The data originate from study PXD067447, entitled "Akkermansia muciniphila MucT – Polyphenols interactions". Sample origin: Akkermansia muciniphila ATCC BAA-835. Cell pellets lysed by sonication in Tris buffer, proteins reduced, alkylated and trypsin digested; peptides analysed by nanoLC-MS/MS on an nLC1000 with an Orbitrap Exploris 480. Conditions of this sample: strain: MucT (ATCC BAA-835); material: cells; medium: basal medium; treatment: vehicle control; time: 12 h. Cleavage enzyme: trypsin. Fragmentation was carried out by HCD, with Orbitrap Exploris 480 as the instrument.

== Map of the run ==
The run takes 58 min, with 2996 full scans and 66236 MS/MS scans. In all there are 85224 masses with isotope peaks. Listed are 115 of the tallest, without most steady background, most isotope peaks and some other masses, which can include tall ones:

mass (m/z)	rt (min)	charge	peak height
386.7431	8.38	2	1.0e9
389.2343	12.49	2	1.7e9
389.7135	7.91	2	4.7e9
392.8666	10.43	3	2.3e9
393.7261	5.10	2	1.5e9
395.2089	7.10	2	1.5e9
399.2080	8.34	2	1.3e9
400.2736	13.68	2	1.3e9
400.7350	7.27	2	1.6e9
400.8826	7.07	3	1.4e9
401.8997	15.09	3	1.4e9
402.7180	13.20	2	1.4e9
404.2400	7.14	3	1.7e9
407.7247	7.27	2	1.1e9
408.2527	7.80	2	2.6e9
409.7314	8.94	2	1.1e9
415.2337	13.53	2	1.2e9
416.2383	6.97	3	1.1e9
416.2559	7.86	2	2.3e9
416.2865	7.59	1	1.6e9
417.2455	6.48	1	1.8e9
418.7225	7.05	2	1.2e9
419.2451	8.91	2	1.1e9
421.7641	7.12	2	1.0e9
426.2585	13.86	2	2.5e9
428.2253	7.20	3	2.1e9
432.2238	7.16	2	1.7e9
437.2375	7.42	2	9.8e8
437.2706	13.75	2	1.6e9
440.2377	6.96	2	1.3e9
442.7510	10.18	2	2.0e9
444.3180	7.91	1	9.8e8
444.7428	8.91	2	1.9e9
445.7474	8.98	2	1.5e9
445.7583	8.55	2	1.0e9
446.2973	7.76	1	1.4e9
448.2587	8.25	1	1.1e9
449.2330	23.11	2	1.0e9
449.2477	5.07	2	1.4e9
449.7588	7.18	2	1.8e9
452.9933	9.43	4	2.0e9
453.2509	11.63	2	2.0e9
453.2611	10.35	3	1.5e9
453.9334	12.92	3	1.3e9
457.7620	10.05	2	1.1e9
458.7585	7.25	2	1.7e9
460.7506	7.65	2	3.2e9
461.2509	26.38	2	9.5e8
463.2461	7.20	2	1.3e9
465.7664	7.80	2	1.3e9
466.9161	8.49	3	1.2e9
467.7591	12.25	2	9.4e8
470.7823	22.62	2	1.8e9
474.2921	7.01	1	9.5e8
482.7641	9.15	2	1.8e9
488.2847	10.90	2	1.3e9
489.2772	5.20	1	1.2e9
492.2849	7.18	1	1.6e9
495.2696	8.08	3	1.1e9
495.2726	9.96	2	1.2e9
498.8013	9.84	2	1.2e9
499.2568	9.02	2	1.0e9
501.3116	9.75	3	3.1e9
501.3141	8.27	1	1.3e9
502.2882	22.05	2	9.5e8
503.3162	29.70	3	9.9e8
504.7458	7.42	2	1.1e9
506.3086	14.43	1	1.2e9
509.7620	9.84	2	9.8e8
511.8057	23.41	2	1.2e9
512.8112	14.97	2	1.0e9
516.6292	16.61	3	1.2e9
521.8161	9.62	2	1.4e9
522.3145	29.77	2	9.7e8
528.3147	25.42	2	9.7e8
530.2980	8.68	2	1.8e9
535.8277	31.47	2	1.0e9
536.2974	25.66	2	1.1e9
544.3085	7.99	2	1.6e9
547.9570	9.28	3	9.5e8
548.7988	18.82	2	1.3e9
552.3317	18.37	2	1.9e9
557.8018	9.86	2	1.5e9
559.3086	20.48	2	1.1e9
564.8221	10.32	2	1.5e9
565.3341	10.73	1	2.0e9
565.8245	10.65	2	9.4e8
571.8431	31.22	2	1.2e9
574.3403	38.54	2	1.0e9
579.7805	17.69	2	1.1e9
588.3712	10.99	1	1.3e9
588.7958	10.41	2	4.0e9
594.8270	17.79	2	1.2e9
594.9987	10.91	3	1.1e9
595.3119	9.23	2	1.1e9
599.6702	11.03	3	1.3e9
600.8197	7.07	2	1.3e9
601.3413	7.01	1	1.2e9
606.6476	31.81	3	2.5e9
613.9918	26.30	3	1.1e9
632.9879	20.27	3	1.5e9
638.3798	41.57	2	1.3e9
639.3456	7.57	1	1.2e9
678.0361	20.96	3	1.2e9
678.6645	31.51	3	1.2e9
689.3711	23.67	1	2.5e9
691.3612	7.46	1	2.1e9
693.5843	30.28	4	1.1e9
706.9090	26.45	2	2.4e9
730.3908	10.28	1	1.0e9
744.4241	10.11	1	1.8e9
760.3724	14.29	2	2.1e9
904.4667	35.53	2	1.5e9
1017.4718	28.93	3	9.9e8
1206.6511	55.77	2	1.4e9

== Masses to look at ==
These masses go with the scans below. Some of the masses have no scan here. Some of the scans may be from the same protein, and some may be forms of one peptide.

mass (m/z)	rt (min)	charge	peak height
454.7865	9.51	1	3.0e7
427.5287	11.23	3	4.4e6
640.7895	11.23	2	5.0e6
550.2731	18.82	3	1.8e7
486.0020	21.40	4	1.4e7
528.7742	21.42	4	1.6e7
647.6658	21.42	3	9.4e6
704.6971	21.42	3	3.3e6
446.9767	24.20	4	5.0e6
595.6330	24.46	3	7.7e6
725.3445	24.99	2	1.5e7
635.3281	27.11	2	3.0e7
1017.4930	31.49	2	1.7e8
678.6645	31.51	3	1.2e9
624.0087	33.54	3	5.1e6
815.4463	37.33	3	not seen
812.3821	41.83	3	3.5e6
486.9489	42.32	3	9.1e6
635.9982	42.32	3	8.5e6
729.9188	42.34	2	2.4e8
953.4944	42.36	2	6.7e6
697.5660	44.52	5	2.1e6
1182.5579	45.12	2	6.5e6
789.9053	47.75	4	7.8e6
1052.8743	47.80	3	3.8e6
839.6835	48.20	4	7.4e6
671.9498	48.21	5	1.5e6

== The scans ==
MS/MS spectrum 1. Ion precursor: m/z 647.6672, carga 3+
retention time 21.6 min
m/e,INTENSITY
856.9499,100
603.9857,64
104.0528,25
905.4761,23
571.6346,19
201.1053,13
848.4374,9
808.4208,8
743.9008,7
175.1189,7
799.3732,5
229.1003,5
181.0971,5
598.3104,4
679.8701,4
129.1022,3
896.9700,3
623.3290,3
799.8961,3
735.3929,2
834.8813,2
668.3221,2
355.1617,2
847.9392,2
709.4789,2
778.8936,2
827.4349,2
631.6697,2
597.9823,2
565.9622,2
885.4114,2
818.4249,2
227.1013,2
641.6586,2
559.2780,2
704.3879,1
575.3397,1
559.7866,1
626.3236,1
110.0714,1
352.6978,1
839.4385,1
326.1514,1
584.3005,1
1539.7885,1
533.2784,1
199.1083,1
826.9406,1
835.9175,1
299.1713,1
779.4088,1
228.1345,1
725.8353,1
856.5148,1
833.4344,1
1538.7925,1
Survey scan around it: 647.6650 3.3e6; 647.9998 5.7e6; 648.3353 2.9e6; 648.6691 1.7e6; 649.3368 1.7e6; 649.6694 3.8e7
Explained peaks:
y1 +R 175.1189
y4 +LMR 575.3397
y5 +E 704.3879
y5²⁺ 352.6978
y6 +E 833.4344
y8²⁺ +FH 559.2780
y9²⁺ +K 623.3290
y10²⁺ +L 679.8701
y11²⁺ +Q 743.9008
y12²⁺ +E 808.4208
y13²⁺ +P 856.9499
y13³⁺ 571.6346
y14²⁺ +P 905.4761
y14³⁺ 603.9857
b2 +MP 229.1003
b3 +P 326.1514
y11-NH3²⁺ 735.3929
y13-H2O²⁺ 847.9392
y13-NH3²⁺ 848.4374
y14-NH3²⁺ 896.9700
a2 201.1053
prec-H2O³⁺ 641.6586
internal-PE-CO 199.1083
internal-PE 227.1013
internal-PEQ 355.1617
imm. M 104.0528
imm. H 110.0714
Top candidate: MPPEQLKFHEELMRR - high, 99%

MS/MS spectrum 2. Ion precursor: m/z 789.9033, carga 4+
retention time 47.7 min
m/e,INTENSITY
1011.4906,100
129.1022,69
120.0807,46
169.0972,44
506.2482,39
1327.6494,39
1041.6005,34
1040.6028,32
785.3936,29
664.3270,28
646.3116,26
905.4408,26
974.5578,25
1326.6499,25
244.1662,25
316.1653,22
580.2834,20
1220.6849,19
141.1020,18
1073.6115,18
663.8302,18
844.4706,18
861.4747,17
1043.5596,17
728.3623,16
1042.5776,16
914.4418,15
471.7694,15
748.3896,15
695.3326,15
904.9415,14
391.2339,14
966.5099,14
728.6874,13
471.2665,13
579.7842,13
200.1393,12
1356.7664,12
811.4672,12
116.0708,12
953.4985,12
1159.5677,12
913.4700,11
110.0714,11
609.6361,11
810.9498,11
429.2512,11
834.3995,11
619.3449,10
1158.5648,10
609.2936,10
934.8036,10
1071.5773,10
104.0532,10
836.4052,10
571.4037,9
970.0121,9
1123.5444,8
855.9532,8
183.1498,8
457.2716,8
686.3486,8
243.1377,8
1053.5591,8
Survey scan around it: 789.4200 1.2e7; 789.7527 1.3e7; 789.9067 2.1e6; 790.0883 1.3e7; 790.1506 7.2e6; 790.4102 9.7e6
Explained peaks:
y2 +PK 244.1662
y3 +F 391.2339
y5 +LD 619.3449
y6 +E 748.3896
y7 +L 861.4747
y8 +L 974.5578
y10 +FV 1220.6849
y16²⁺ 953.4985
y23²⁺ 1327.6494
b7 834.3995
b8 +A 905.4408
b10 +FA 1123.5444
b15²⁺ 836.4052
b16²⁺ +H 904.9415
b17³⁺ +Q 646.3116
b18³⁺ +F 695.3326
b19³⁺ +V 728.3623
y1-H2O 129.1022
imm. H 110.0714
imm. F 120.0807
Top candidate: KNIFDTDAFAKYAADHQFVLLELDFPK - fairly high, 90%
Probable second peptide in the scan: MPIKINFPVPAFPEGASFFTR, 3+, precursor 789.42. Ions: y7 785.3936, b7 844.4706, y8 914.4418, y9 1011.4906, b9 1040.6028, y10 1158.5648, y12 1326.6499

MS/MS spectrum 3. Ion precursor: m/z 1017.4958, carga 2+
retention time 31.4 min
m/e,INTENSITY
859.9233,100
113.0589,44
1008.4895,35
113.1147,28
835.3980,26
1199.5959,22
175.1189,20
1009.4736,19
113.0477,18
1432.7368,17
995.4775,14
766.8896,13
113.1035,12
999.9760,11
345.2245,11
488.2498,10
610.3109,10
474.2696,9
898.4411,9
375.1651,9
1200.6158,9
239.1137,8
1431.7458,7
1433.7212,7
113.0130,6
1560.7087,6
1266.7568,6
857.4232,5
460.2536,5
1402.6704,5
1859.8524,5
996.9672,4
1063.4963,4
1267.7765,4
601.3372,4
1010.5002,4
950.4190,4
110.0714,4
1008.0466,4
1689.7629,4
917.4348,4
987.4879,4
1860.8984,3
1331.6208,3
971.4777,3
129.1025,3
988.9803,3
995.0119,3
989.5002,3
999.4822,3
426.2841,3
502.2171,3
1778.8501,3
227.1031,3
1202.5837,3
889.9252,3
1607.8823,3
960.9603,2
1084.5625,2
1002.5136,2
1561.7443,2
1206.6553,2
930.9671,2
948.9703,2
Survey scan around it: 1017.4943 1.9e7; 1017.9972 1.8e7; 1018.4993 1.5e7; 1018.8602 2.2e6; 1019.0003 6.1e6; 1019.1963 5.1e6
Explained peaks:
y1 +R 175.1189
y3 +AV 345.2245
y4 +E 474.2696
y7 +MTE 835.3980
y8 +D 950.4190
y9 +L 1063.4963
y10²⁺ +R 610.3109
y13²⁺ +LAE 766.8896
y15²⁺ +GE 859.9233
y16²⁺ +D 917.4348
y17²⁺ +S 960.9603
b5 502.2171
b9 971.4777
b10 +L 1084.5625
b11 +D 1199.5959
b14 +MTE 1560.7087
b15 +E 1689.7629
b17 +AV 1859.8524
y10-NH3 1202.5837
y11-NH3 1331.6208
y12-NH3 1402.6704
prec-H2O²⁺ 1008.4895
Top candidate: LSDGELAERLDMTEEAVR - high, 99%

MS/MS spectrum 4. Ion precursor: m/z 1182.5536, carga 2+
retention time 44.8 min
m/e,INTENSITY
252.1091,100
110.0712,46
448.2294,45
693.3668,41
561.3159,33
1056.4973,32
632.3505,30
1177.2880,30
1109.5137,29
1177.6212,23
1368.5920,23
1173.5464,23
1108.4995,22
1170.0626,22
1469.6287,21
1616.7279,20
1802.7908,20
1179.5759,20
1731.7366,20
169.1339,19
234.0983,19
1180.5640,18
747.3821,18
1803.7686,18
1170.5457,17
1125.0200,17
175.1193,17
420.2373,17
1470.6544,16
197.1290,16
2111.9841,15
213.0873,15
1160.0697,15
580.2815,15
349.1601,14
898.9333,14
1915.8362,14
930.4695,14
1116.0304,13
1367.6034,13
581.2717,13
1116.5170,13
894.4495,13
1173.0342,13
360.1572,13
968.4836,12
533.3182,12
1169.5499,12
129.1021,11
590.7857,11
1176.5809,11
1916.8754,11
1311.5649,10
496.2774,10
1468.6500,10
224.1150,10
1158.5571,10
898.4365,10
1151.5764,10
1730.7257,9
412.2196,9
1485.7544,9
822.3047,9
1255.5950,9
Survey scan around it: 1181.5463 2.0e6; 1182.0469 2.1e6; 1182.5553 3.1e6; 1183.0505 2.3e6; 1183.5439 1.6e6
Explained peaks:
y1 +R 175.1193
y13 1470.6544
y16 +ADF 1803.7686
y17 +L 1916.8754
b3 +GGH 252.1091
b4 +P 349.1601
b5 +V 448.2294
b6 +L 561.3159
b7 +A 632.3505
b8 +D 747.3821
b9 +F 894.4495
y20-H2O²⁺ 1116.5170
b3-H2O 234.0983
a3 224.1150
a5 420.2373
a6 533.3182
prec-H2O²⁺ 1173.5464
internal-PVLAD 496.2774
imm. H 110.0712
Top candidate: GGHPVLADFTGSDWCPGCIYLR - fairly high, 90%

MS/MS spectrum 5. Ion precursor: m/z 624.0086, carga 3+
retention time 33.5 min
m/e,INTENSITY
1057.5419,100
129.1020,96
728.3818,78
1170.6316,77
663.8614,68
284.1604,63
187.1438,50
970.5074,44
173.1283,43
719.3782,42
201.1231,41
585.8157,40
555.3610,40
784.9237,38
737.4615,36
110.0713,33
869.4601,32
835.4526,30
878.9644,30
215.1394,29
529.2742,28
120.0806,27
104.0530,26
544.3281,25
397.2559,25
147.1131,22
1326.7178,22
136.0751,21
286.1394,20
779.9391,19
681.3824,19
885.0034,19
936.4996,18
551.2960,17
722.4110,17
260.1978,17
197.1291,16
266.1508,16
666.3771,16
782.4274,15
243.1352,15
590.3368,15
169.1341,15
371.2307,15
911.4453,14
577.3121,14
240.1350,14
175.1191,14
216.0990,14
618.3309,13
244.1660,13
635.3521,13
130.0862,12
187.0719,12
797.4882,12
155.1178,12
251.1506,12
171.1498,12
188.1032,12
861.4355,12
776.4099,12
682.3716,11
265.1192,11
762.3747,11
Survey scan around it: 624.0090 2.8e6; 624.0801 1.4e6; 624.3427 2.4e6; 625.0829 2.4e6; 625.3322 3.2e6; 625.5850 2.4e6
Explained peaks:
y1 +K 147.1131
y2 +L 260.1978
y3 +H 397.2559
y4 +F 544.3281
y5 +H 681.3824
y6 +T 782.4274
y7 +S 869.4601
y8 +T 970.5074
y9 +S 1057.5419
y9²⁺ 529.2742
y10 +L 1170.6316
y10²⁺ 585.8157
y11²⁺ +V 635.3521
y12 +G 1326.7178
y13²⁺ +E 728.3818
y14²⁺ +L 784.9237
y15²⁺ +T 835.4526
y16²⁺ +S 878.9644
b2 +LS 201.1231
y1-H2O 129.1020
y1-NH3 130.0862
y13-H2O²⁺ 719.3782
y14-NH3²⁺ 776.4099
b3-H2O 284.1604
b7-H2O 682.3716
a2 173.1283
prec-NH3³⁺ 618.3309
internal-EG 187.0719
internal-TL-CO 187.1438
internal-TL-H2O 197.1291
internal-TL 215.1394
internal-LE 243.1352
internal-HL 251.1506
internal-EGV 286.1394
imm. H 110.0713
imm. F 120.0806
Top candidate: LSTLEGVLSTSTHFHLK - high, 99%

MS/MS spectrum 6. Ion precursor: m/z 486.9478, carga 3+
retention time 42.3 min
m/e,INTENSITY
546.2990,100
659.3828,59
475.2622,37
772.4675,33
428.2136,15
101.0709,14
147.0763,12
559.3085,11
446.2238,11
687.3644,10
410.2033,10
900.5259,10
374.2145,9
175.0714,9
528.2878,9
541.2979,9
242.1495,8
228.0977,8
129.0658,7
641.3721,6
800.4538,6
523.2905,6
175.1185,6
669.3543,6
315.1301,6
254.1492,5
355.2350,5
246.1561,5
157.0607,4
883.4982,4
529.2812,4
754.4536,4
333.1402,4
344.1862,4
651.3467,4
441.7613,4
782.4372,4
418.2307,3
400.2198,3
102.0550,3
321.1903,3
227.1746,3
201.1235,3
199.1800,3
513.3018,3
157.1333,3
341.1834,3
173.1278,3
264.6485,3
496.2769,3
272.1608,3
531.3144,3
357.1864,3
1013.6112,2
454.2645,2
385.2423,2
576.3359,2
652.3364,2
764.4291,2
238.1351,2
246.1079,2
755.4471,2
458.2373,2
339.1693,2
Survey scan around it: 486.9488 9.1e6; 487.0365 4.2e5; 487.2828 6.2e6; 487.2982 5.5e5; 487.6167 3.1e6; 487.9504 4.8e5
Explained peaks:
y1 +R 175.1185
y2 +A 246.1561
y3 +Q 374.2145
y4 +T 475.2622
y4²⁺ 238.1351
y5 +A 546.2990
y6 +L 659.3828
y7 +L 772.4675
y8 +Q 900.5259
y9 +L 1013.6112
b2 +SS 175.0714
b3 +A 246.1079
b4 +S 333.1402
b5 +L 446.2238
b6 +L 559.3085
b7 +Q 687.3644
b8 +L 800.4538
y3-NH3 357.1864
y4-NH3 458.2373
y5-H2O 528.2878
y5-H2O²⁺ 264.6485
y6-H2O 641.3721
y6-H2O²⁺ 321.1903
y7-H2O 754.4536
y7-NH3 755.4471
y8-NH3 883.4982
y8-H2O²⁺ 441.7613
b2-H2O 157.0607
b3-H2O 228.0977
b4-H2O 315.1301
b5-H2O 428.2136
b6-H2O 541.2979
b7-H2O 669.3543
b8-H2O 782.4372
a2 147.0763
a5 418.2307
a6 531.3144
internal-SL-CO 173.1278
internal-LL-CO 199.1800
internal-SL 201.1235
internal-LL 227.1746
internal-LQ 242.1495
internal-ASL-H2O 254.1492
internal-ASL 272.1608
internal-LLQ 355.2350
internal-ASLL 385.2423
imm. Q 101.0709
Top candidate: SSASLLQLLATQAR - high, 99%

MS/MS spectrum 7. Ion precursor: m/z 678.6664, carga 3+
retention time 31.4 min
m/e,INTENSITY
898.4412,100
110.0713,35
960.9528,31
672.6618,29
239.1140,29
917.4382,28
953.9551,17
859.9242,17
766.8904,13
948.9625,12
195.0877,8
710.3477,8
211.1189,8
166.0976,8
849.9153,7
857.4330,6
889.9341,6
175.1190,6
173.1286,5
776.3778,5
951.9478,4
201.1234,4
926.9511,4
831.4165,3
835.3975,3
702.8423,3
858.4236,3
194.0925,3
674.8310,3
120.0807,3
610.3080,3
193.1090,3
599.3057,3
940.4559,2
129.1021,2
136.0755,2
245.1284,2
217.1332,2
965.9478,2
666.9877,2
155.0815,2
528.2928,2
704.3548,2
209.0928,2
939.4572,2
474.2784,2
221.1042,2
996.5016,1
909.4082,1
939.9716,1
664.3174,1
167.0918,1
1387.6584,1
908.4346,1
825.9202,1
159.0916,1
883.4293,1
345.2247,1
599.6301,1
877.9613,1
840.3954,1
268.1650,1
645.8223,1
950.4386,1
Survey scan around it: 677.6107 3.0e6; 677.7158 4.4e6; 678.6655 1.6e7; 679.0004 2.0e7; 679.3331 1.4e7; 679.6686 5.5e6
Same neutral mass as scan 3, at another charge and at about the same time. Shared peaks include scan 3's y1, y3, y7, y10²⁺, y13²⁺, y15²⁺, y16²⁺ and y17²⁺.
Explained peaks:
y1 +R 175.1190
y3 +AV 345.2247
y6 +TEE 704.3548
y7 +M 835.3975
y10²⁺ +RLD 610.3080
y11²⁺ +E 674.8310
y12²⁺ +A 710.3477
y13²⁺ +L 766.8904
y14²⁺ +E 831.4165
y15²⁺ +G 859.9242
y16²⁺ +D 917.4382
y17²⁺ +S 960.9528
b2 +LS 201.1234
y16-H2O²⁺ 908.4346
y17-H2O²⁺ 951.9478
a2 173.1286
prec-H2O³⁺ 672.6618
Top candidate: LSDGELAERLDMTEEAVR - high, 99%

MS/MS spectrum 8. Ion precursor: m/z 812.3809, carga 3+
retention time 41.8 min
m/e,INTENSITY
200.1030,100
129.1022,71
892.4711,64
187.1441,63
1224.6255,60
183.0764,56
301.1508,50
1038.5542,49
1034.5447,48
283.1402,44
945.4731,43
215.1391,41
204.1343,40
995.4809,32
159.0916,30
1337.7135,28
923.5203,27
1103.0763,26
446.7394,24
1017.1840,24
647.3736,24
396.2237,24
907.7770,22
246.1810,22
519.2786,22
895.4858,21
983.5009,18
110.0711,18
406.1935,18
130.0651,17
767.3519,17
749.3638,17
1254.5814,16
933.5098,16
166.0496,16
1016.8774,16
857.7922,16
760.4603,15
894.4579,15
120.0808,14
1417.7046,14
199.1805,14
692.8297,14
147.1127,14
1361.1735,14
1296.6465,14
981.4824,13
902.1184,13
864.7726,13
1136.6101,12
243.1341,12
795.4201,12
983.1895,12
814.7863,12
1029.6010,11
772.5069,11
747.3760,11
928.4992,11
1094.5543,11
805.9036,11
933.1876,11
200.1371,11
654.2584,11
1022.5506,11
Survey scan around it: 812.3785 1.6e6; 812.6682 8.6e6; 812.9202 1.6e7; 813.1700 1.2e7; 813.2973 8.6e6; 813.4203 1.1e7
Explained peaks:
y6 795.4201
y7 +P 892.4711
y7²⁺ 446.7394
b8 747.3760
b9 +F 894.4579
b10 +T 995.4809
b13 +GSD 1254.5814
imm. H 110.0711
imm. F 120.0808
imm. W 159.0916
Top candidate: GGHPVLADFTGSDWCPGC(pam)IYLR - very low, 35%

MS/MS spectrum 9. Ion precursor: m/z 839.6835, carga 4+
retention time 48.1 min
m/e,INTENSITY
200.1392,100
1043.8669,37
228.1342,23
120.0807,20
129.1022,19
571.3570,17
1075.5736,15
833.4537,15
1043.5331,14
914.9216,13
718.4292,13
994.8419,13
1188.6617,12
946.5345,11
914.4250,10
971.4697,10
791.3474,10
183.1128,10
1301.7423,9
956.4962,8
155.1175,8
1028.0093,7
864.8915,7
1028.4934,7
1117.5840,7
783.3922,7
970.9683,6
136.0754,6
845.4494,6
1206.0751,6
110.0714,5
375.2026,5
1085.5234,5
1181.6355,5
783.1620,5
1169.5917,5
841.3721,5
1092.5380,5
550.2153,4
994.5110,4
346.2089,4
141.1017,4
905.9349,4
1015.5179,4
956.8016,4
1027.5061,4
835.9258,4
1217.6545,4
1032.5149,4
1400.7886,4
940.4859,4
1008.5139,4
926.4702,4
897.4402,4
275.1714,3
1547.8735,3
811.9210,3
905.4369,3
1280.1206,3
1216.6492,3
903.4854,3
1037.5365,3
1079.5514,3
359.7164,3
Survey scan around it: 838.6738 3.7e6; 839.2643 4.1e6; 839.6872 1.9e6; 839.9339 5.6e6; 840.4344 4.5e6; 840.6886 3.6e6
Explained peaks:
y3 +AGK 275.1714
y4 +A 346.2089
y6 +PK 571.3570
y7 +F 718.4292
y7²⁺ 359.7164
y8 +D 833.4537
y9 +L 946.5345
y10 +E 1075.5736
y11 +L 1188.6617
y12 +L 1301.7423
y14 +FV 1547.8735
y22²⁺ 1216.6492
y27³⁺ 994.5110
y28³⁺ +F 1043.5331
b2 +NI 228.1342
b3 +F 375.2026
y1-H2O 129.1022
a2 200.1392
imm. H 110.0714
imm. F 120.0807
imm. Y 136.0754
y27³⁺ iso1 994.8419
y28³⁺ iso1 1043.8669
Top candidate: NIFDTDAFAKYAADHQFVLLELDFPKAAGK - fairly high, 90%

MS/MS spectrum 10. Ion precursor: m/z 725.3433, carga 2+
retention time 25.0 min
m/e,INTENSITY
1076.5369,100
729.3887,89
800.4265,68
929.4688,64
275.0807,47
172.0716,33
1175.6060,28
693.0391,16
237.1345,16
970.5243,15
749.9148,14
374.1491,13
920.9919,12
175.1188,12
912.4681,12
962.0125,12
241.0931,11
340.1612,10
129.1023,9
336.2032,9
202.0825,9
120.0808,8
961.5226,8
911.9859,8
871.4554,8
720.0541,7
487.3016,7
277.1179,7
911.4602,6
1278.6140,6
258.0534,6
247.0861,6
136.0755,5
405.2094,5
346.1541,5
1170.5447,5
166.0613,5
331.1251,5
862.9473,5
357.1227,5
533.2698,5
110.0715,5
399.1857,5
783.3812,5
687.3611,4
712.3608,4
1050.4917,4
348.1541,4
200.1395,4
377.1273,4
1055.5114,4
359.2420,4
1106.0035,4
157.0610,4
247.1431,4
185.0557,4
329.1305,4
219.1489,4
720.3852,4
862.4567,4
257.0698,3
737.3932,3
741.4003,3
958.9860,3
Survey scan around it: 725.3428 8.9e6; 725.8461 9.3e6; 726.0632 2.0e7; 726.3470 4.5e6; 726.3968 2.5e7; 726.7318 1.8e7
Explained peaks:
y1 +R 175.1188
y3 +TE 405.2094
y4 +Q 533.2698
y6 +PV 729.3887
y7 +A 800.4265
y8 +E 929.4688
y9 +F 1076.5369
y10 +V 1175.6060
y11 +C 1278.6140
b2 +NG 172.0716
b3 +C 275.0807
b4 +V 374.1491
y6-NH3 712.3608
y8-H2O 911.4602
b3-H2O 257.0698
b3-NH3 258.0534
b4-NH3 357.1227
a3 247.0861
a4 346.1541
internal-VF-CO 219.1489
internal-VF 247.1431
internal-FE 277.1179
internal-FEA 348.1541
imm. F 120.0808
Top candidate: NGCVFEAPVQTER - high, 99%
Probable second peptide in the scan: SNEINLQEFKMHEKDSGSSSYQIAR, 4+, precursor 725.35. Ions: b2 202.0825, b3 331.1251, y3 359.2420, y4 487.3016, y6 737.3932, y10 1055.5114, y11 1170.5447

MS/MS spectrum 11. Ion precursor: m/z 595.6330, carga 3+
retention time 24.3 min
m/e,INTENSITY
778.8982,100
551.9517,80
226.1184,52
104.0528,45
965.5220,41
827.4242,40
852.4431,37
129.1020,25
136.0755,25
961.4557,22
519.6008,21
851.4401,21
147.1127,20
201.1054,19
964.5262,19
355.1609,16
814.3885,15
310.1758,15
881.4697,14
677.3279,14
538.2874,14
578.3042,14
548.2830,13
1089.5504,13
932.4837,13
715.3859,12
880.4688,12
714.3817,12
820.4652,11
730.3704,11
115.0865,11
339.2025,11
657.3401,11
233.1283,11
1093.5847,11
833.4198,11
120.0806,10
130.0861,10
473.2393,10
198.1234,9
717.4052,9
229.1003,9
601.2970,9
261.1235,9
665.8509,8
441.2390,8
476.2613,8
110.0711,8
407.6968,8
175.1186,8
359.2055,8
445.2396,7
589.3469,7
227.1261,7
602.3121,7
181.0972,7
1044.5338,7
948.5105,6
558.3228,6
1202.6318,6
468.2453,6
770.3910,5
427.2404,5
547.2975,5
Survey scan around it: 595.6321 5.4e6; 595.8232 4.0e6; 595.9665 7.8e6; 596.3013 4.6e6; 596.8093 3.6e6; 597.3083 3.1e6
Against scan 1, the neutral mass is about 156.10 Da lighter. Recurring here: scan 1's b2 and y1. Moved by the same mass, divided by the ion's charge: that scan's y5 to 548.2830 (y4 here), y6 to 677.3279 (y5 here), y11²⁺ to 665.8509 (y10²⁺ here), y12²⁺ to 730.3704 (y11²⁺ here), y13²⁺ to 778.8982 (y12²⁺ here).
Explained peaks:
y1 +R 175.1186
y4 +ELM 548.2830
y5 +E 677.3279
y6 +H 814.3885
y6²⁺ 407.6968
y7 +F 961.4557
y8 +K 1089.5504
y9 +L 1202.6318
y10²⁺ +Q 665.8509
y11²⁺ +E 730.3704
y12²⁺ +P 778.8982
y12³⁺ 519.6008
y13²⁺ +P 827.4242
y13³⁺ 551.9517
b2 +MP 229.1003
y10-NH3²⁺ 657.3401
y12-NH3²⁺ 770.3910
a2 201.1054
internal-PEQ 355.1609
internal-PEQL 468.2453
imm. M 104.0528
imm. H 110.0711
imm. F 120.0806
Top candidate: MPPEQLKFHEELMR - high, 99%

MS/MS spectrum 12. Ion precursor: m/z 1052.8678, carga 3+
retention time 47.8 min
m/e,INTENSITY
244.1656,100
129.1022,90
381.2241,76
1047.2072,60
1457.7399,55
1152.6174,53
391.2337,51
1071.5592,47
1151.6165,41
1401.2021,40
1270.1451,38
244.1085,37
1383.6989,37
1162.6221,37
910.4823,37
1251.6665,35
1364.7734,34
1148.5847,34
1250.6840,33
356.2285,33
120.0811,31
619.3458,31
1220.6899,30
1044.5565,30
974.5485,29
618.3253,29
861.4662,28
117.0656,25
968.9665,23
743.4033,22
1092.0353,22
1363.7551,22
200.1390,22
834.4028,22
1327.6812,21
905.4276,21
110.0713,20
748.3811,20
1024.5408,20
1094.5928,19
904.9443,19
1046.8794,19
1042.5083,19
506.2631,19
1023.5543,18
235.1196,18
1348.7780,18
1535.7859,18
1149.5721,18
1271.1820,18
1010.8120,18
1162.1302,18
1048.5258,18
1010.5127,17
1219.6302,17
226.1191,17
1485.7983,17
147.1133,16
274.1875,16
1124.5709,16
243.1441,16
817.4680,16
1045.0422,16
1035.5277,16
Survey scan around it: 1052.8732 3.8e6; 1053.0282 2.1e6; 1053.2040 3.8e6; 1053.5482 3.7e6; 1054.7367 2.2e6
The same neutral mass as scan 2, in a different charge state and at about the same time. Shared peaks include that scan's b16²⁺, y2, y3, y5, y6, y7, y8 and y10.
Explained peaks:
y1 +K 147.1133
y2 +P 244.1656
y3 +F 391.2337
y4 +D 506.2631
y5 +L 619.3458
y6 +E 748.3811
y7 +L 861.4662
y8 +L 974.5485
y10 +FV 1220.6899
y11 +Q 1348.7780
y12 +H 1485.7983
y12²⁺ 743.4033
y20²⁺ 1162.1302
y21²⁺ +D 1219.6302
y22²⁺ +T 1270.1451
y23²⁺ +D 1327.6812
y24²⁺ +F 1401.2021
y25²⁺ +I 1457.7399
b2 +KN 243.1441
b3 +I 356.2285
b5 +FD 618.3253
b7 +TD 834.4028
b8 +A 905.4276
b16²⁺ 904.9443
b17²⁺ +Q 968.9665
b18²⁺ +F 1042.5083
b19²⁺ +V 1092.0353
b20²⁺ +L 1148.5847
b24²⁺ 1383.6989
y1-H2O 129.1022
y18-NH3²⁺ 1044.5565
b2-NH3 226.1191
prec-H2O³⁺ 1046.8794
prec-NH3³⁺ 1047.2072
internal-AK 200.1390
imm. H 110.0713
imm. F 120.0811
y20²⁺ iso1 1162.6221
Top candidate: KNIFDTDAFAKYAADHQFVLLELDFPK - fairly high, 90%

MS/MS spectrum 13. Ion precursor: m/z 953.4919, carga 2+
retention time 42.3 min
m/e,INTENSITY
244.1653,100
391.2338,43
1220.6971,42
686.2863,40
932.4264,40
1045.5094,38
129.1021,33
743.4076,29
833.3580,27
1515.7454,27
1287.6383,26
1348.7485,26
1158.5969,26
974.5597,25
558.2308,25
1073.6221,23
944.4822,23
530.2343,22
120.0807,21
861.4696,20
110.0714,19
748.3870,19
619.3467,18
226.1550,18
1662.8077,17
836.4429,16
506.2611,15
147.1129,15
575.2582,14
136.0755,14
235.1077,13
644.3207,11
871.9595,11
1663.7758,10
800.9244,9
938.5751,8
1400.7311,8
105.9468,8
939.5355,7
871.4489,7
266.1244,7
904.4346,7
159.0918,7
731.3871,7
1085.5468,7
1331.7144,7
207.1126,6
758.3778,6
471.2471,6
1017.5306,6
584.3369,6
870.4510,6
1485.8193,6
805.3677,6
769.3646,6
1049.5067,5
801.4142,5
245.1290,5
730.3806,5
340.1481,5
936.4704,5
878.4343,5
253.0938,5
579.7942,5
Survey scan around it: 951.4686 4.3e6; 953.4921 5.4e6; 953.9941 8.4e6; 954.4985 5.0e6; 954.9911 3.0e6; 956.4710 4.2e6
Against scan 12, this peptide measures about 1250.61 Da lighter. Recurring here: scan 12's y5, y6, y7, y8, y10, y11, y12 and y12²⁺. Moved by the same mass, divided by the ion's charge: scan 12's b24²⁺ to 758.3778 (b13²⁺ here).
Explained peaks:
y1 +K 147.1129
y2 +P 244.1653
y3 +F 391.2338
y4 +D 506.2611
y5 +L 619.3467
y6 +E 748.3870
y7 +L 861.4696
y8 +L 974.5597
y9 +V 1073.6221
y10 +F 1220.6971
y11 +Q 1348.7485
y12 +H 1485.8193
y12²⁺ 743.4076
y13²⁺ +D 800.9244
y14²⁺ +A 836.4429
y15²⁺ +A 871.9595
b2 +YA 235.1077
b5 +ADH 558.2308
b6 +Q 686.2863
b7 +F 833.3580
b8 +V 932.4264
b9 +L 1045.5094
b10 +L 1158.5969
b10²⁺ 579.7942
b11 +E 1287.6383
b11²⁺ 644.3207
b12 +L 1400.7311
b13 +D 1515.7454
b13²⁺ 758.3778
b14 +F 1662.8077
y1-H2O 129.1021
y2-H2O 226.1550
y6-H2O 730.3806
y11-NH3 1331.7144
a2 207.1126
a5 530.2343
a7 805.3677
a8 904.4346
prec-H2O²⁺ 944.4822
internal-FP 245.1290
internal-DH 253.0938
internal-HQ 266.1244
internal-LELD 471.2471
imm. H 110.0714
imm. F 120.0807
imm. Y 136.0755
Top candidate: YAADHQFVLLELDFPK - high, 99%

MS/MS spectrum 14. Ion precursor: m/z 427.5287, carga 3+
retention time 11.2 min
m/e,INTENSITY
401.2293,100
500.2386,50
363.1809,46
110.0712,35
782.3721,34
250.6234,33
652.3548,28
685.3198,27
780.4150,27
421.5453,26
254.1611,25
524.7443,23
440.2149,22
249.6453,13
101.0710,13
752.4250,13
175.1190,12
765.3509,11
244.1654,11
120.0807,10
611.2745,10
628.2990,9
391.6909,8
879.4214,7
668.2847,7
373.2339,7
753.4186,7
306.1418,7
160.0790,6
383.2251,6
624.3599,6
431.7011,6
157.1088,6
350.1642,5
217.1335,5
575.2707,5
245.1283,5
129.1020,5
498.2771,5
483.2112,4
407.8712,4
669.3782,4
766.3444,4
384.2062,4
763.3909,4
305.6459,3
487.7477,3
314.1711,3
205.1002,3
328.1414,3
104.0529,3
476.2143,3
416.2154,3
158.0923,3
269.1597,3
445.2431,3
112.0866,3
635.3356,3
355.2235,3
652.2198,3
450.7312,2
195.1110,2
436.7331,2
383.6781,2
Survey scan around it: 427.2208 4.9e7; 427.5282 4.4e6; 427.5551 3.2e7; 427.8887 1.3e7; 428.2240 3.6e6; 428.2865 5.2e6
Explained peaks:
y1 +R 175.1190
y8²⁺ 476.2143
y9²⁺ +P 524.7443
y9³⁺ 350.1642
y10²⁺ +T 575.2707
y1-H2O 157.1088
y1-NH3 158.0923
a2 205.1002
imm. M 104.0529
imm. R-NH3 112.0866
imm. F 120.0807
Top candidate: MTPERDGGFDR - fairly high, 90%
Probable second peptide in the scan: RPFPPGQHGMR, 3+, precursor 427.22. Ions: b2 254.1611, y3 363.1809, b3 401.2293, y4 500.2386, y5 628.2990, b6 652.3548, y6 685.3198, b7 780.4150, y7 782.3721, y8 879.4214

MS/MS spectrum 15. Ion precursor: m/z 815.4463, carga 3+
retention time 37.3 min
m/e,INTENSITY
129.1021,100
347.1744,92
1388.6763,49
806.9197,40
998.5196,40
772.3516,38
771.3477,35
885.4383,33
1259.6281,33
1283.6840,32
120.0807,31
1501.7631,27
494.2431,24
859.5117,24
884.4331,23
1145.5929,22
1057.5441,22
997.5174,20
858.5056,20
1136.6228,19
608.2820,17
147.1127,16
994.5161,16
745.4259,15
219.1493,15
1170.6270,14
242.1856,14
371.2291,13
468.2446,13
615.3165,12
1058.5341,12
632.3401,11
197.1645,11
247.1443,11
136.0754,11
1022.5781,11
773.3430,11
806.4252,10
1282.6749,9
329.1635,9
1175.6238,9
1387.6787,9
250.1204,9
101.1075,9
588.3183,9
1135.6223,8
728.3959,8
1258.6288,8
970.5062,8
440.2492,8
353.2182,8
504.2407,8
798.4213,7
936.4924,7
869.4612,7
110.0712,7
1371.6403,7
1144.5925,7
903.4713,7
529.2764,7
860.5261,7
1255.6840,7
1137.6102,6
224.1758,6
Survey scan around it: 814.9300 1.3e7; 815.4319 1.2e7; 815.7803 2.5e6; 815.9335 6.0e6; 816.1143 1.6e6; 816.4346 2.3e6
Relative to scan 5, the neutral mass is about 574.31 Da heavier. Shared peaks include scan 5's y1, y7, y8, y9, y9²⁺ and y10.
Explained peaks:
y1 +K 147.1127
y7 869.4612
y8 +T 970.5062
y9 +S 1057.5441
y9²⁺ 529.2764
y10 +L 1170.6270
b2 +FV 247.1443
b11 1175.6238
b11²⁺ 588.3183
y1-H2O 129.1021
a2 219.1493
imm. K 101.1075
imm. H 110.0712
imm. F 120.0807
Top candidate: FVAEKLSTLEGVLSTSTHFHLK - fairly high, 90%
Probable second peptide in the scan: KLENFLIYNFPCK, 2+, precursor 814.93. Ions: b2 242.1856, y2 250.1204, y3 347.1744, b3 371.2291, y4 494.2431, y5 608.2820, b5 632.3401, b6 745.4259, y6 771.3477, b7 858.5056, y7 884.4331, y8 997.5174, y9 1144.5925, y10 1258.6288, b10 1282.6749, y11 1387.6787

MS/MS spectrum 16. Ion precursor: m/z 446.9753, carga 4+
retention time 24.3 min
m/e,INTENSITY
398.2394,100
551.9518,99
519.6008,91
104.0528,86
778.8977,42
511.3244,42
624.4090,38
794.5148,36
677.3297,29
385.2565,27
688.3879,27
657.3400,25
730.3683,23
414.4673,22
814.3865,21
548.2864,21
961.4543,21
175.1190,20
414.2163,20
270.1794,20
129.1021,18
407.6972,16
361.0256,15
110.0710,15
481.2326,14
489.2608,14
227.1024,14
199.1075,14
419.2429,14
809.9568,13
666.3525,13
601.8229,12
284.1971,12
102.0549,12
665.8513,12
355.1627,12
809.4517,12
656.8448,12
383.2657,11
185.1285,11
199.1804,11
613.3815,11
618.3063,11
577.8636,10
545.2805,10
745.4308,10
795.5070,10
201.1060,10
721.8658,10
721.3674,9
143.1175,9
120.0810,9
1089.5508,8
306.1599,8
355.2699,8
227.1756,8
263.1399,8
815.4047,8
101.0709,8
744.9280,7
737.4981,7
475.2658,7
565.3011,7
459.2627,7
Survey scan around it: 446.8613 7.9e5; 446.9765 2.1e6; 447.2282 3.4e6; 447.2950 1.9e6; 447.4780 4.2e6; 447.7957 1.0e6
Same neutral mass as scan 11, in a different charge state and at about the same time. Recurring here: scan 11's y6²⁺, y7, y8, y10²⁺, y11²⁺, y12²⁺, y12³⁺ and y13³⁺.
Explained peaks:
y1 +R 175.1190
y2 +M 306.1599
y3 +L 419.2429
y4 +E 548.2864
y5 +E 677.3297
y6 +H 814.3865
y6²⁺ 407.6972
y7 +F 961.4543
y7²⁺ 481.2326
y8 +K 1089.5508
y8²⁺ 545.2805
y9²⁺ +L 601.8229
y10²⁺ +Q 665.8513
y11²⁺ +E 730.3683
y12²⁺ +P 778.8977
y12³⁺ 519.6008
y13³⁺ +P 551.9518
y13⁴⁺ 414.2163
y10-H2O²⁺ 656.8448
y10-NH3²⁺ 657.3400
y11-H2O²⁺ 721.3674
a2 201.1060
internal-PE-CO 199.1075
internal-PE 227.1024
internal-PEQ 355.1627
internal-PPEQL 565.3011
imm. Q 101.0709
imm. E 102.0549
imm. M 104.0528
imm. H 110.0710
imm. F 120.0810
y13⁴⁺ iso1 414.4673
y10²⁺ iso1 666.3525
y11-H2O²⁺ iso1 721.8658
Top candidate: MPPEQLKFHEELMR - high, 99%

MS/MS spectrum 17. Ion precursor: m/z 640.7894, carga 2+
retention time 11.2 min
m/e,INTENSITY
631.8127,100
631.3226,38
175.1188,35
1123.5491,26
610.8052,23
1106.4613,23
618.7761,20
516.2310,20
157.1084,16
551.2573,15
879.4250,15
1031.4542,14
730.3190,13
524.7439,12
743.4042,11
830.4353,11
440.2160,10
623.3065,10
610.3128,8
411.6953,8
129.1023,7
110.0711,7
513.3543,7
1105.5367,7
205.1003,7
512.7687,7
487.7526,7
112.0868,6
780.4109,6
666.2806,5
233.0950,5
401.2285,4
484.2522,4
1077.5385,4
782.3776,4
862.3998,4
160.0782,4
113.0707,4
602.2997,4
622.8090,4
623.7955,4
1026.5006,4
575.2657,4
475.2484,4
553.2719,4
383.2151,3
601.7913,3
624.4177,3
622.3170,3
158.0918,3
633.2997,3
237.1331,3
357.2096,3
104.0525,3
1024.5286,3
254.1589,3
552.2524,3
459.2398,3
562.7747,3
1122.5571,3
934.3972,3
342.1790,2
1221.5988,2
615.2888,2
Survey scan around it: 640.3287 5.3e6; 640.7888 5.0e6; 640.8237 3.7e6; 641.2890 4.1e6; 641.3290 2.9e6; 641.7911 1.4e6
The same neutral mass as scan 14, at another charge and at about the same time. Recurring here: that scan's y1, y9²⁺ and y10²⁺.
Explained peaks:
y1 +R 175.1188
y5 551.2573
y6 +D 666.2806
y7²⁺ +R 411.6953
y9²⁺ +PE 524.7439
y10²⁺ +T 575.2657
b2 +MT 233.0950
b5 +PER 615.2888
b6 +D 730.3190
b10 1106.4613
y1-H2O 157.1084
y1-NH3 158.0918
y8-NH3 934.3972
y9-NH3 1031.4542
y9-NH3²⁺ 516.2310
a2 205.1003
internal-TPER 484.2522
imm. M 104.0525
imm. R-NH3 112.0868
Top candidate: MTPERDGGFDR - high, 99%
Probable second peptide in the scan: RPFPPGQHGMR, 2+, precursor 640.33. Ions: b2 254.1589, b3 401.2285, b7 780.4109, y8 879.4250, b10 1105.5367, y10 1123.5491

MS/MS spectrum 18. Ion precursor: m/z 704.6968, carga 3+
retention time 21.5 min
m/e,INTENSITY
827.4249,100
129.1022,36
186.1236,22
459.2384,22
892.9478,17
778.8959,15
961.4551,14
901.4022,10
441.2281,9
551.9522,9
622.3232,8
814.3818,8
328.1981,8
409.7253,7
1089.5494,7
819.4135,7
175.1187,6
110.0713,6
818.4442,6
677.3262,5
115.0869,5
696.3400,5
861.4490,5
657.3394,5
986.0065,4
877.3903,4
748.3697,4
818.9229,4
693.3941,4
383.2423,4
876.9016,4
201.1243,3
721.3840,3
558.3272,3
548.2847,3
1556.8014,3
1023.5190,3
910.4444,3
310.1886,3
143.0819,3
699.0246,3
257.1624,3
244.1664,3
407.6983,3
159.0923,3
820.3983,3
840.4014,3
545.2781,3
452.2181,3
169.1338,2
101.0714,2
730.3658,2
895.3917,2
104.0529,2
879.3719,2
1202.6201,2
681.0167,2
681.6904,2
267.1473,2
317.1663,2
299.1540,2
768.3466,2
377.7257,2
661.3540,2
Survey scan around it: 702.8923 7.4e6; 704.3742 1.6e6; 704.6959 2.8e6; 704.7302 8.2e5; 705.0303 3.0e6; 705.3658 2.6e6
Against scan 11, this peptide measures about 327.19 Da heavier. Recurring here: scan 11's y6, y6²⁺, y7, y8, y9, y11²⁺, y12²⁺ and y13²⁺.
Explained peaks:
y1 +R 175.1187
y4 +ELM 548.2847
y5 +E 677.3262
y6 +H 814.3818
y6²⁺ 407.6983
y7 +F 961.4551
y8 +K 1089.5494
y8²⁺ 545.2781
y9 +L 1202.6201
y11²⁺ +EQ 730.3658
y12 +P 1556.8014
y12²⁺ 778.8959
y13²⁺ +P 827.4249
y14²⁺ +M 892.9478
y17³⁺ +AGK 681.0167
b2 +AA 143.0819
b4 +GK 328.1981
b5 +M 459.2384
b9 910.4444
b10 +L 1023.5190
y10-NH3²⁺ 657.3394
b4-H2O 310.1886
b5-H2O 441.2281
a2 115.0869
prec-NH3³⁺ 699.0246
internal-GK 186.1236
internal-AGK 257.1624
internal-GKM 317.1663
internal-PPEQLK 693.3941
imm. Q 101.0714
imm. M 104.0529
imm. H 110.0713
Top candidate: AAGKMPPEQLKFHEELMR - high, 99%

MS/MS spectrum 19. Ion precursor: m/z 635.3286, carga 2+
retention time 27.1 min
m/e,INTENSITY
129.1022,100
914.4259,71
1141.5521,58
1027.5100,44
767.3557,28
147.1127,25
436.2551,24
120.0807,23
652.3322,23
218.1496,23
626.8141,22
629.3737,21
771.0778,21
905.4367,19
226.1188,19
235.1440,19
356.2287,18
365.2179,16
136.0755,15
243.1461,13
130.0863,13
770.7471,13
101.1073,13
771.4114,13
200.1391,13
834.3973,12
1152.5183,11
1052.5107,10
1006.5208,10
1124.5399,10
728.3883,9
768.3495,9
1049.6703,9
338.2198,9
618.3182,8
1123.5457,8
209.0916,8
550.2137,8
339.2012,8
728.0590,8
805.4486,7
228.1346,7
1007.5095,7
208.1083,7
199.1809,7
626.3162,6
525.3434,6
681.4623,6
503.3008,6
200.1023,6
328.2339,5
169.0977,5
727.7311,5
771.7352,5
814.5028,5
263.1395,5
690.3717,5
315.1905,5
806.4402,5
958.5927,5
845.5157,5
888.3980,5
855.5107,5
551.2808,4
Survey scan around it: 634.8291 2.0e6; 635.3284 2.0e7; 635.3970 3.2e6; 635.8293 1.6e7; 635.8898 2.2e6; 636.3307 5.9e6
Compared with scan 12, this peptide measures about 1886.94 Da lighter. The peaks in common include that scan's b2, b3, b5, b7, b8 and y1.
Explained peaks:
y1 +K 147.1127
y2 +A 218.1496
y3 +F 365.2179
y4 +A 436.2551
y5 +D 551.2808
y6 +T 652.3322
y7 +D 767.3557
y8 +F 914.4259
y9 +I 1027.5100
y10 +N 1141.5521
b2 +KN 243.1461
b3 +I 356.2287
b4 +F 503.3008
b5 +D 618.3182
b7 +TD 834.3973
b8 +A 905.4367
b9 +F 1052.5107
b10 +A 1123.5457
y1-H2O 129.1022
y1-NH3 130.0863
y2-H2O 200.1391
b2-NH3 226.1188
b3-H2O 338.2198
b3-NH3 339.2012
a1 101.1073
a3 328.2339
prec-H2O²⁺ 626.3162
prec-NH3²⁺ 626.8141
internal-NI 228.1346
imm. F 120.0807
b10 iso1 1124.5399
Top candidate: KNIFDTDAFAK - high, 99%

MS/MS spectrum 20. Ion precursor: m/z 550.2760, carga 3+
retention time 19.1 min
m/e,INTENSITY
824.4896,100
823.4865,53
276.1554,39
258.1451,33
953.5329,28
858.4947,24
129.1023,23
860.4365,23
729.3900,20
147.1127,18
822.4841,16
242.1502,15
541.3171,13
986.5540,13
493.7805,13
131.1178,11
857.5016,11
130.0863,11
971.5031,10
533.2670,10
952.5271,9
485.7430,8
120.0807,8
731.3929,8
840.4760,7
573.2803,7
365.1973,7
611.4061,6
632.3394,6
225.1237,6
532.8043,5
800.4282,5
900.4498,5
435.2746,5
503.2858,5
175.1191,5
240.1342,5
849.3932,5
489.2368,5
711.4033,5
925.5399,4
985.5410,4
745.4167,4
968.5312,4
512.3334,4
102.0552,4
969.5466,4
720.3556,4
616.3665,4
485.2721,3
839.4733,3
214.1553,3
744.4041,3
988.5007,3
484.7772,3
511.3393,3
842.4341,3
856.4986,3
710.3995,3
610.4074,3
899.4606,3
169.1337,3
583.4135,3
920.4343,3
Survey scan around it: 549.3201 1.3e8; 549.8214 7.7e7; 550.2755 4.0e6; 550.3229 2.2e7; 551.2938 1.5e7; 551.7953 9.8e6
Explained peaks:
y1 +R 175.1191
y4 +QTE 533.2670
y5 +V 632.3394
y6 +P 729.3900
y6²⁺ 365.1973
y7 +A 800.4282
b5 573.2803
b6 +F 720.3556
b7 +E 849.3932
b8 +A 920.4343
imm. E 102.0552
imm. F 120.0807
Top candidate: KNGC(pam)VFEAPVQTER - very low, 35%

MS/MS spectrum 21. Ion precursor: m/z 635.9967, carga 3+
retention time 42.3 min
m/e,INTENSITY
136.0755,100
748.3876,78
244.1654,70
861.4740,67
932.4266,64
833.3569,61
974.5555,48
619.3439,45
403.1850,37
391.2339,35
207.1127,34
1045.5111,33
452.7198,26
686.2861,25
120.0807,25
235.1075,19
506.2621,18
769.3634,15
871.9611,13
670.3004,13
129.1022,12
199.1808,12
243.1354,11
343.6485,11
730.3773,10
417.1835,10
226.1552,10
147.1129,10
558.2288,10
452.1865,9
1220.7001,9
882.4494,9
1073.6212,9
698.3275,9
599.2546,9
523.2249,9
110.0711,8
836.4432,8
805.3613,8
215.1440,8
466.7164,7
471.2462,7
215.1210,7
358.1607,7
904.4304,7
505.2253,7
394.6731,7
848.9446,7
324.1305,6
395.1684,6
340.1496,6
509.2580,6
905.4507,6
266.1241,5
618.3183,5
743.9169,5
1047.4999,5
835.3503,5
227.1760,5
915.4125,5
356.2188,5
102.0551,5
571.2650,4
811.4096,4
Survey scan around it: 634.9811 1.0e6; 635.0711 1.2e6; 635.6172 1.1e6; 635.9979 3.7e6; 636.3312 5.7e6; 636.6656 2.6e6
Same neutral mass as scan 13, at another charge and at about the same time. Shared peaks include that scan's y5, y6, y7, y8, y9, y10, y14²⁺ and y15²⁺.
Explained peaks:
y1 +K 147.1129
y2 +P 244.1654
y3 +F 391.2339
y4 +D 506.2621
y5 +L 619.3439
y6 +E 748.3876
y7 +L 861.4740
y8 +L 974.5555
y9 +V 1073.6212
y10 +F 1220.7001
y14²⁺ 836.4432
y15²⁺ +A 871.9611
b2 +YA 235.1075
b5 +ADH 558.2288
b6 +Q 686.2861
b6²⁺ 343.6485
b7 +F 833.3569
b7²⁺ 417.1835
b8 +V 932.4266
b8²⁺ 466.7164
b9 +L 1045.5111
y1-H2O 129.1022
y2-H2O 226.1552
y6-H2O 730.3773
a2 207.1127
a7 805.3613
a8 904.4304
internal-LL-CO 199.1808
internal-LL 227.1760
internal-LE 243.1354
internal-HQ 266.1241
internal-ADH 324.1305
internal-ELD-H2O 340.1496
internal-LLE 356.2188
internal-ELD 358.1607
internal-AADH 395.1684
internal-ADHQ 452.1865
internal-LELD 471.2462
imm. E 102.0551
imm. H 110.0711
imm. F 120.0807
imm. Y 136.0755
Top candidate: YAADHQFVLLELDFPK - high, 99%

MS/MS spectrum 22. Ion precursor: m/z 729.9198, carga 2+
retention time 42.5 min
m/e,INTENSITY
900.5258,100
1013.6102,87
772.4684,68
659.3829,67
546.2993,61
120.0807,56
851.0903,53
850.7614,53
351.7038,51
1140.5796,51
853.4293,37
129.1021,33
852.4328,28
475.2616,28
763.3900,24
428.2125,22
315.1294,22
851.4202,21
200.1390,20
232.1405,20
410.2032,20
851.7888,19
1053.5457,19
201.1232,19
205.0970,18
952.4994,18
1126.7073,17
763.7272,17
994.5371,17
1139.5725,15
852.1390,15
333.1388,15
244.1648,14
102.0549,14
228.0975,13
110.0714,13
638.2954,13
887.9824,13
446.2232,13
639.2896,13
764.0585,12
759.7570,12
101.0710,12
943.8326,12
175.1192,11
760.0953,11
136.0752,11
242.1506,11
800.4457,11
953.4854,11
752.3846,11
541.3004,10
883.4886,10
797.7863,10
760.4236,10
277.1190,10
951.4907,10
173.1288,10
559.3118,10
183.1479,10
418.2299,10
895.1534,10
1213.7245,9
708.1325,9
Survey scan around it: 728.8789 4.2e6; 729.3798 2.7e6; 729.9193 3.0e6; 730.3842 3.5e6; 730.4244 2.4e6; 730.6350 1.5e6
The same neutral mass as scan 6, at another charge and at about the same time. Shared peaks include scan 6's b8, y1, y4, y5, y6, y7, y8 and y9.
Explained peaks:
y1 +R 175.1192
y4 +TQA 475.2616
y5 +A 546.2993
y6 +L 659.3829
y7 +L 772.4684
y8 +Q 900.5258
y9 +L 1013.6102
y11 +SL 1213.7245
b4 333.1388
b5 +L 446.2232
b6 +L 559.3118
b8 +QL 800.4457
b3-H2O 228.0975
b4-H2O 315.1294
b5-H2O 428.2125
b6-H2O 541.3004
a5 418.2299
imm. Q 101.0710
Top candidate: SSASLLQLLATQAR - high, 99%
Probable second peptide in the scan: FGISTVTISSWMK, 2+, precursor 728.88. Ions: b2 205.0970, y5 638.2954, y7 852.4328, y8 951.4907, y10 1139.5725

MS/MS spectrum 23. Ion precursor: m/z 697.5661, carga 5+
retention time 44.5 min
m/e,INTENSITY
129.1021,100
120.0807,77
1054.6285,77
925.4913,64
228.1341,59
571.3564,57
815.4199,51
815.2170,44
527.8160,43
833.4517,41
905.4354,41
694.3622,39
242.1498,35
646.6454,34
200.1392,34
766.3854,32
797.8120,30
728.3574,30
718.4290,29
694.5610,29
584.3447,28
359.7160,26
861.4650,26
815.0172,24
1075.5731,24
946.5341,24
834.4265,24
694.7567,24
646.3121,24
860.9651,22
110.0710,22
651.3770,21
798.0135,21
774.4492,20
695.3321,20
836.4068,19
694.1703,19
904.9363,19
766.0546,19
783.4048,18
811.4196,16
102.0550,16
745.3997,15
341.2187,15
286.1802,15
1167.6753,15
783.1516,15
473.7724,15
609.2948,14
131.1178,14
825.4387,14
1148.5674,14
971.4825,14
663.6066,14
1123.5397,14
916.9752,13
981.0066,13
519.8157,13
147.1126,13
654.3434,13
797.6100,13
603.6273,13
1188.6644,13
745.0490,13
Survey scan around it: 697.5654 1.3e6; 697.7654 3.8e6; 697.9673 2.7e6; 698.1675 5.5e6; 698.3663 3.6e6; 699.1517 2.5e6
Compared with scan 9, this peptide measures about 128.09 Da heavier. Shared peaks include scan 9's y6, y7, y7²⁺, y8, y9, y10 and y11.
Explained peaks:
y1 +K 147.1126
y6 571.3564
y6²⁺ 286.1802
y7 +F 718.4290
y7²⁺ 359.7160
y8 +D 833.4517
y9 +L 946.5341
y9²⁺ 473.7724
y10 +E 1075.5731
y11 +L 1188.6644
y12²⁺ +L 651.3770
y14²⁺ +FV 774.4492
y20³⁺ 745.0490
b8 905.4354
b10 +FA 1123.5397
b15²⁺ 836.4068
b16²⁺ +H 904.9363
b16³⁺ 603.6273
b17³⁺ +Q 646.3121
b18³⁺ +F 695.3321
b19³⁺ +V 728.3574
b20²⁺ +L 1148.5674
b20³⁺ 766.0546
y1-H2O 129.1021
prec-NH3⁵⁺ 694.1703
imm. E 102.0550
imm. H 110.0710
imm. F 120.0807
b17³⁺ iso1 646.6454
b20³⁺ iso1 766.3854
Top candidate: KNIFDTDAFAKYAADHQFVLLELDFPKAAGK - high, 99%

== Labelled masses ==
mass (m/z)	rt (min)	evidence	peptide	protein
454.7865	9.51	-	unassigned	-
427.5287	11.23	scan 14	MTPERDGGFDR	Transcriptional regulator, AsnC family (B2UMN2)
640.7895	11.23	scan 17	MTPERDGGFDR	Transcriptional regulator, AsnC family (B2UMN2)
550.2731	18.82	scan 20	KNGC(pam)VFEAPVQTER (only a guess)	Transcriptional regulator, AsnC family (B2UMN2), if the peptide is right
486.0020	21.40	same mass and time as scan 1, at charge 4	MPPEQLKFHEELMRR	Thioredoxin domain (B2UN47)
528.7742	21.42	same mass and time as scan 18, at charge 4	AAGKMPPEQLKFHEELMR	Thioredoxin domain (B2UN47)
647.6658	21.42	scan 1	MPPEQLKFHEELMRR	Thioredoxin domain (B2UN47)
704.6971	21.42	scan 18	AAGKMPPEQLKFHEELMR	Thioredoxin domain (B2UN47)
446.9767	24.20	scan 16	MPPEQLKFHEELMR	Thioredoxin domain (B2UN47)
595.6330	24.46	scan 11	MPPEQLKFHEELMR	Thioredoxin domain (B2UN47)
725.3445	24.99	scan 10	NGCVFEAPVQTER	Transcriptional regulator, AsnC family (B2UMN2)
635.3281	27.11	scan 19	KNIFDTDAFAK	Thioredoxin domain (B2UN47)
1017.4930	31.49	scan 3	LSDGELAERLDMTEEAVR	Transcriptional regulator, AsnC family (B2UMN2)
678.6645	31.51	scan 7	LSDGELAERLDMTEEAVR	Transcriptional regulator, AsnC family (B2UMN2)
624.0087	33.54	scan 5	LSTLEGVLSTSTHFHLK	Transcriptional regulator, AsnC family (B2UMN2)
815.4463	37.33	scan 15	FVAEKLSTLEGVLSTSTHFHLK	Transcriptional regulator, AsnC family (B2UMN2)
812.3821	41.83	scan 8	GGHPVLADFTGSDWCPGC(pam)IYLR (only a guess)	Thioredoxin domain (B2UN47), if the peptide is right
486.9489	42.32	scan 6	SSASLLQLLATQAR	Transcriptional regulator, AsnC family (B2UMN2)
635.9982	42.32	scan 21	YAADHQFVLLELDFPK	Thioredoxin domain (B2UN47)
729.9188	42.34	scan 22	SSASLLQLLATQAR	Transcriptional regulator, AsnC family (B2UMN2)
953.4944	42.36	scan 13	YAADHQFVLLELDFPK	Thioredoxin domain (B2UN47)
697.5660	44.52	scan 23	KNIFDTDAFAKYAADHQFVLLELDFPKAAGK	Thioredoxin domain (B2UN47)
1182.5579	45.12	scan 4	GGHPVLADFTGSDWCPGCIYLR	Thioredoxin domain (B2UN47)
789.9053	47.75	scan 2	KNIFDTDAFAKYAADHQFVLLELDFPK	Thioredoxin domain (B2UN47)
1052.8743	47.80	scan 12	KNIFDTDAFAKYAADHQFVLLELDFPK	Thioredoxin domain (B2UN47)
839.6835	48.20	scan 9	NIFDTDAFAKYAADHQFVLLELDFPKAAGK	Thioredoxin domain (B2UN47)
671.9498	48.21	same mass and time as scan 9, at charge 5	NIFDTDAFAKYAADHQFVLLELDFPKAAGK	Thioredoxin domain (B2UN47)

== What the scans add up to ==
- Scans 1, 2, 4, 9, 11, 12, 13, 16, 18, 19, 21 and 23: 9 peptides of Thioredoxin domain (Amuc_1841, B2UN47). These scans cover residues 40-107 of its 314 residues. Scan 8 may belong here too.
- Scans 3, 5, 6, 7, 10, 14, 15, 17 and 22: 6 peptides of Transcriptional regulator, AsnC family (Amuc_1770, B2UMN2). These scans cover residues 2-33, 70-80, 118-139 and 144-156 of its 161 residues. Scan 20 may belong here too.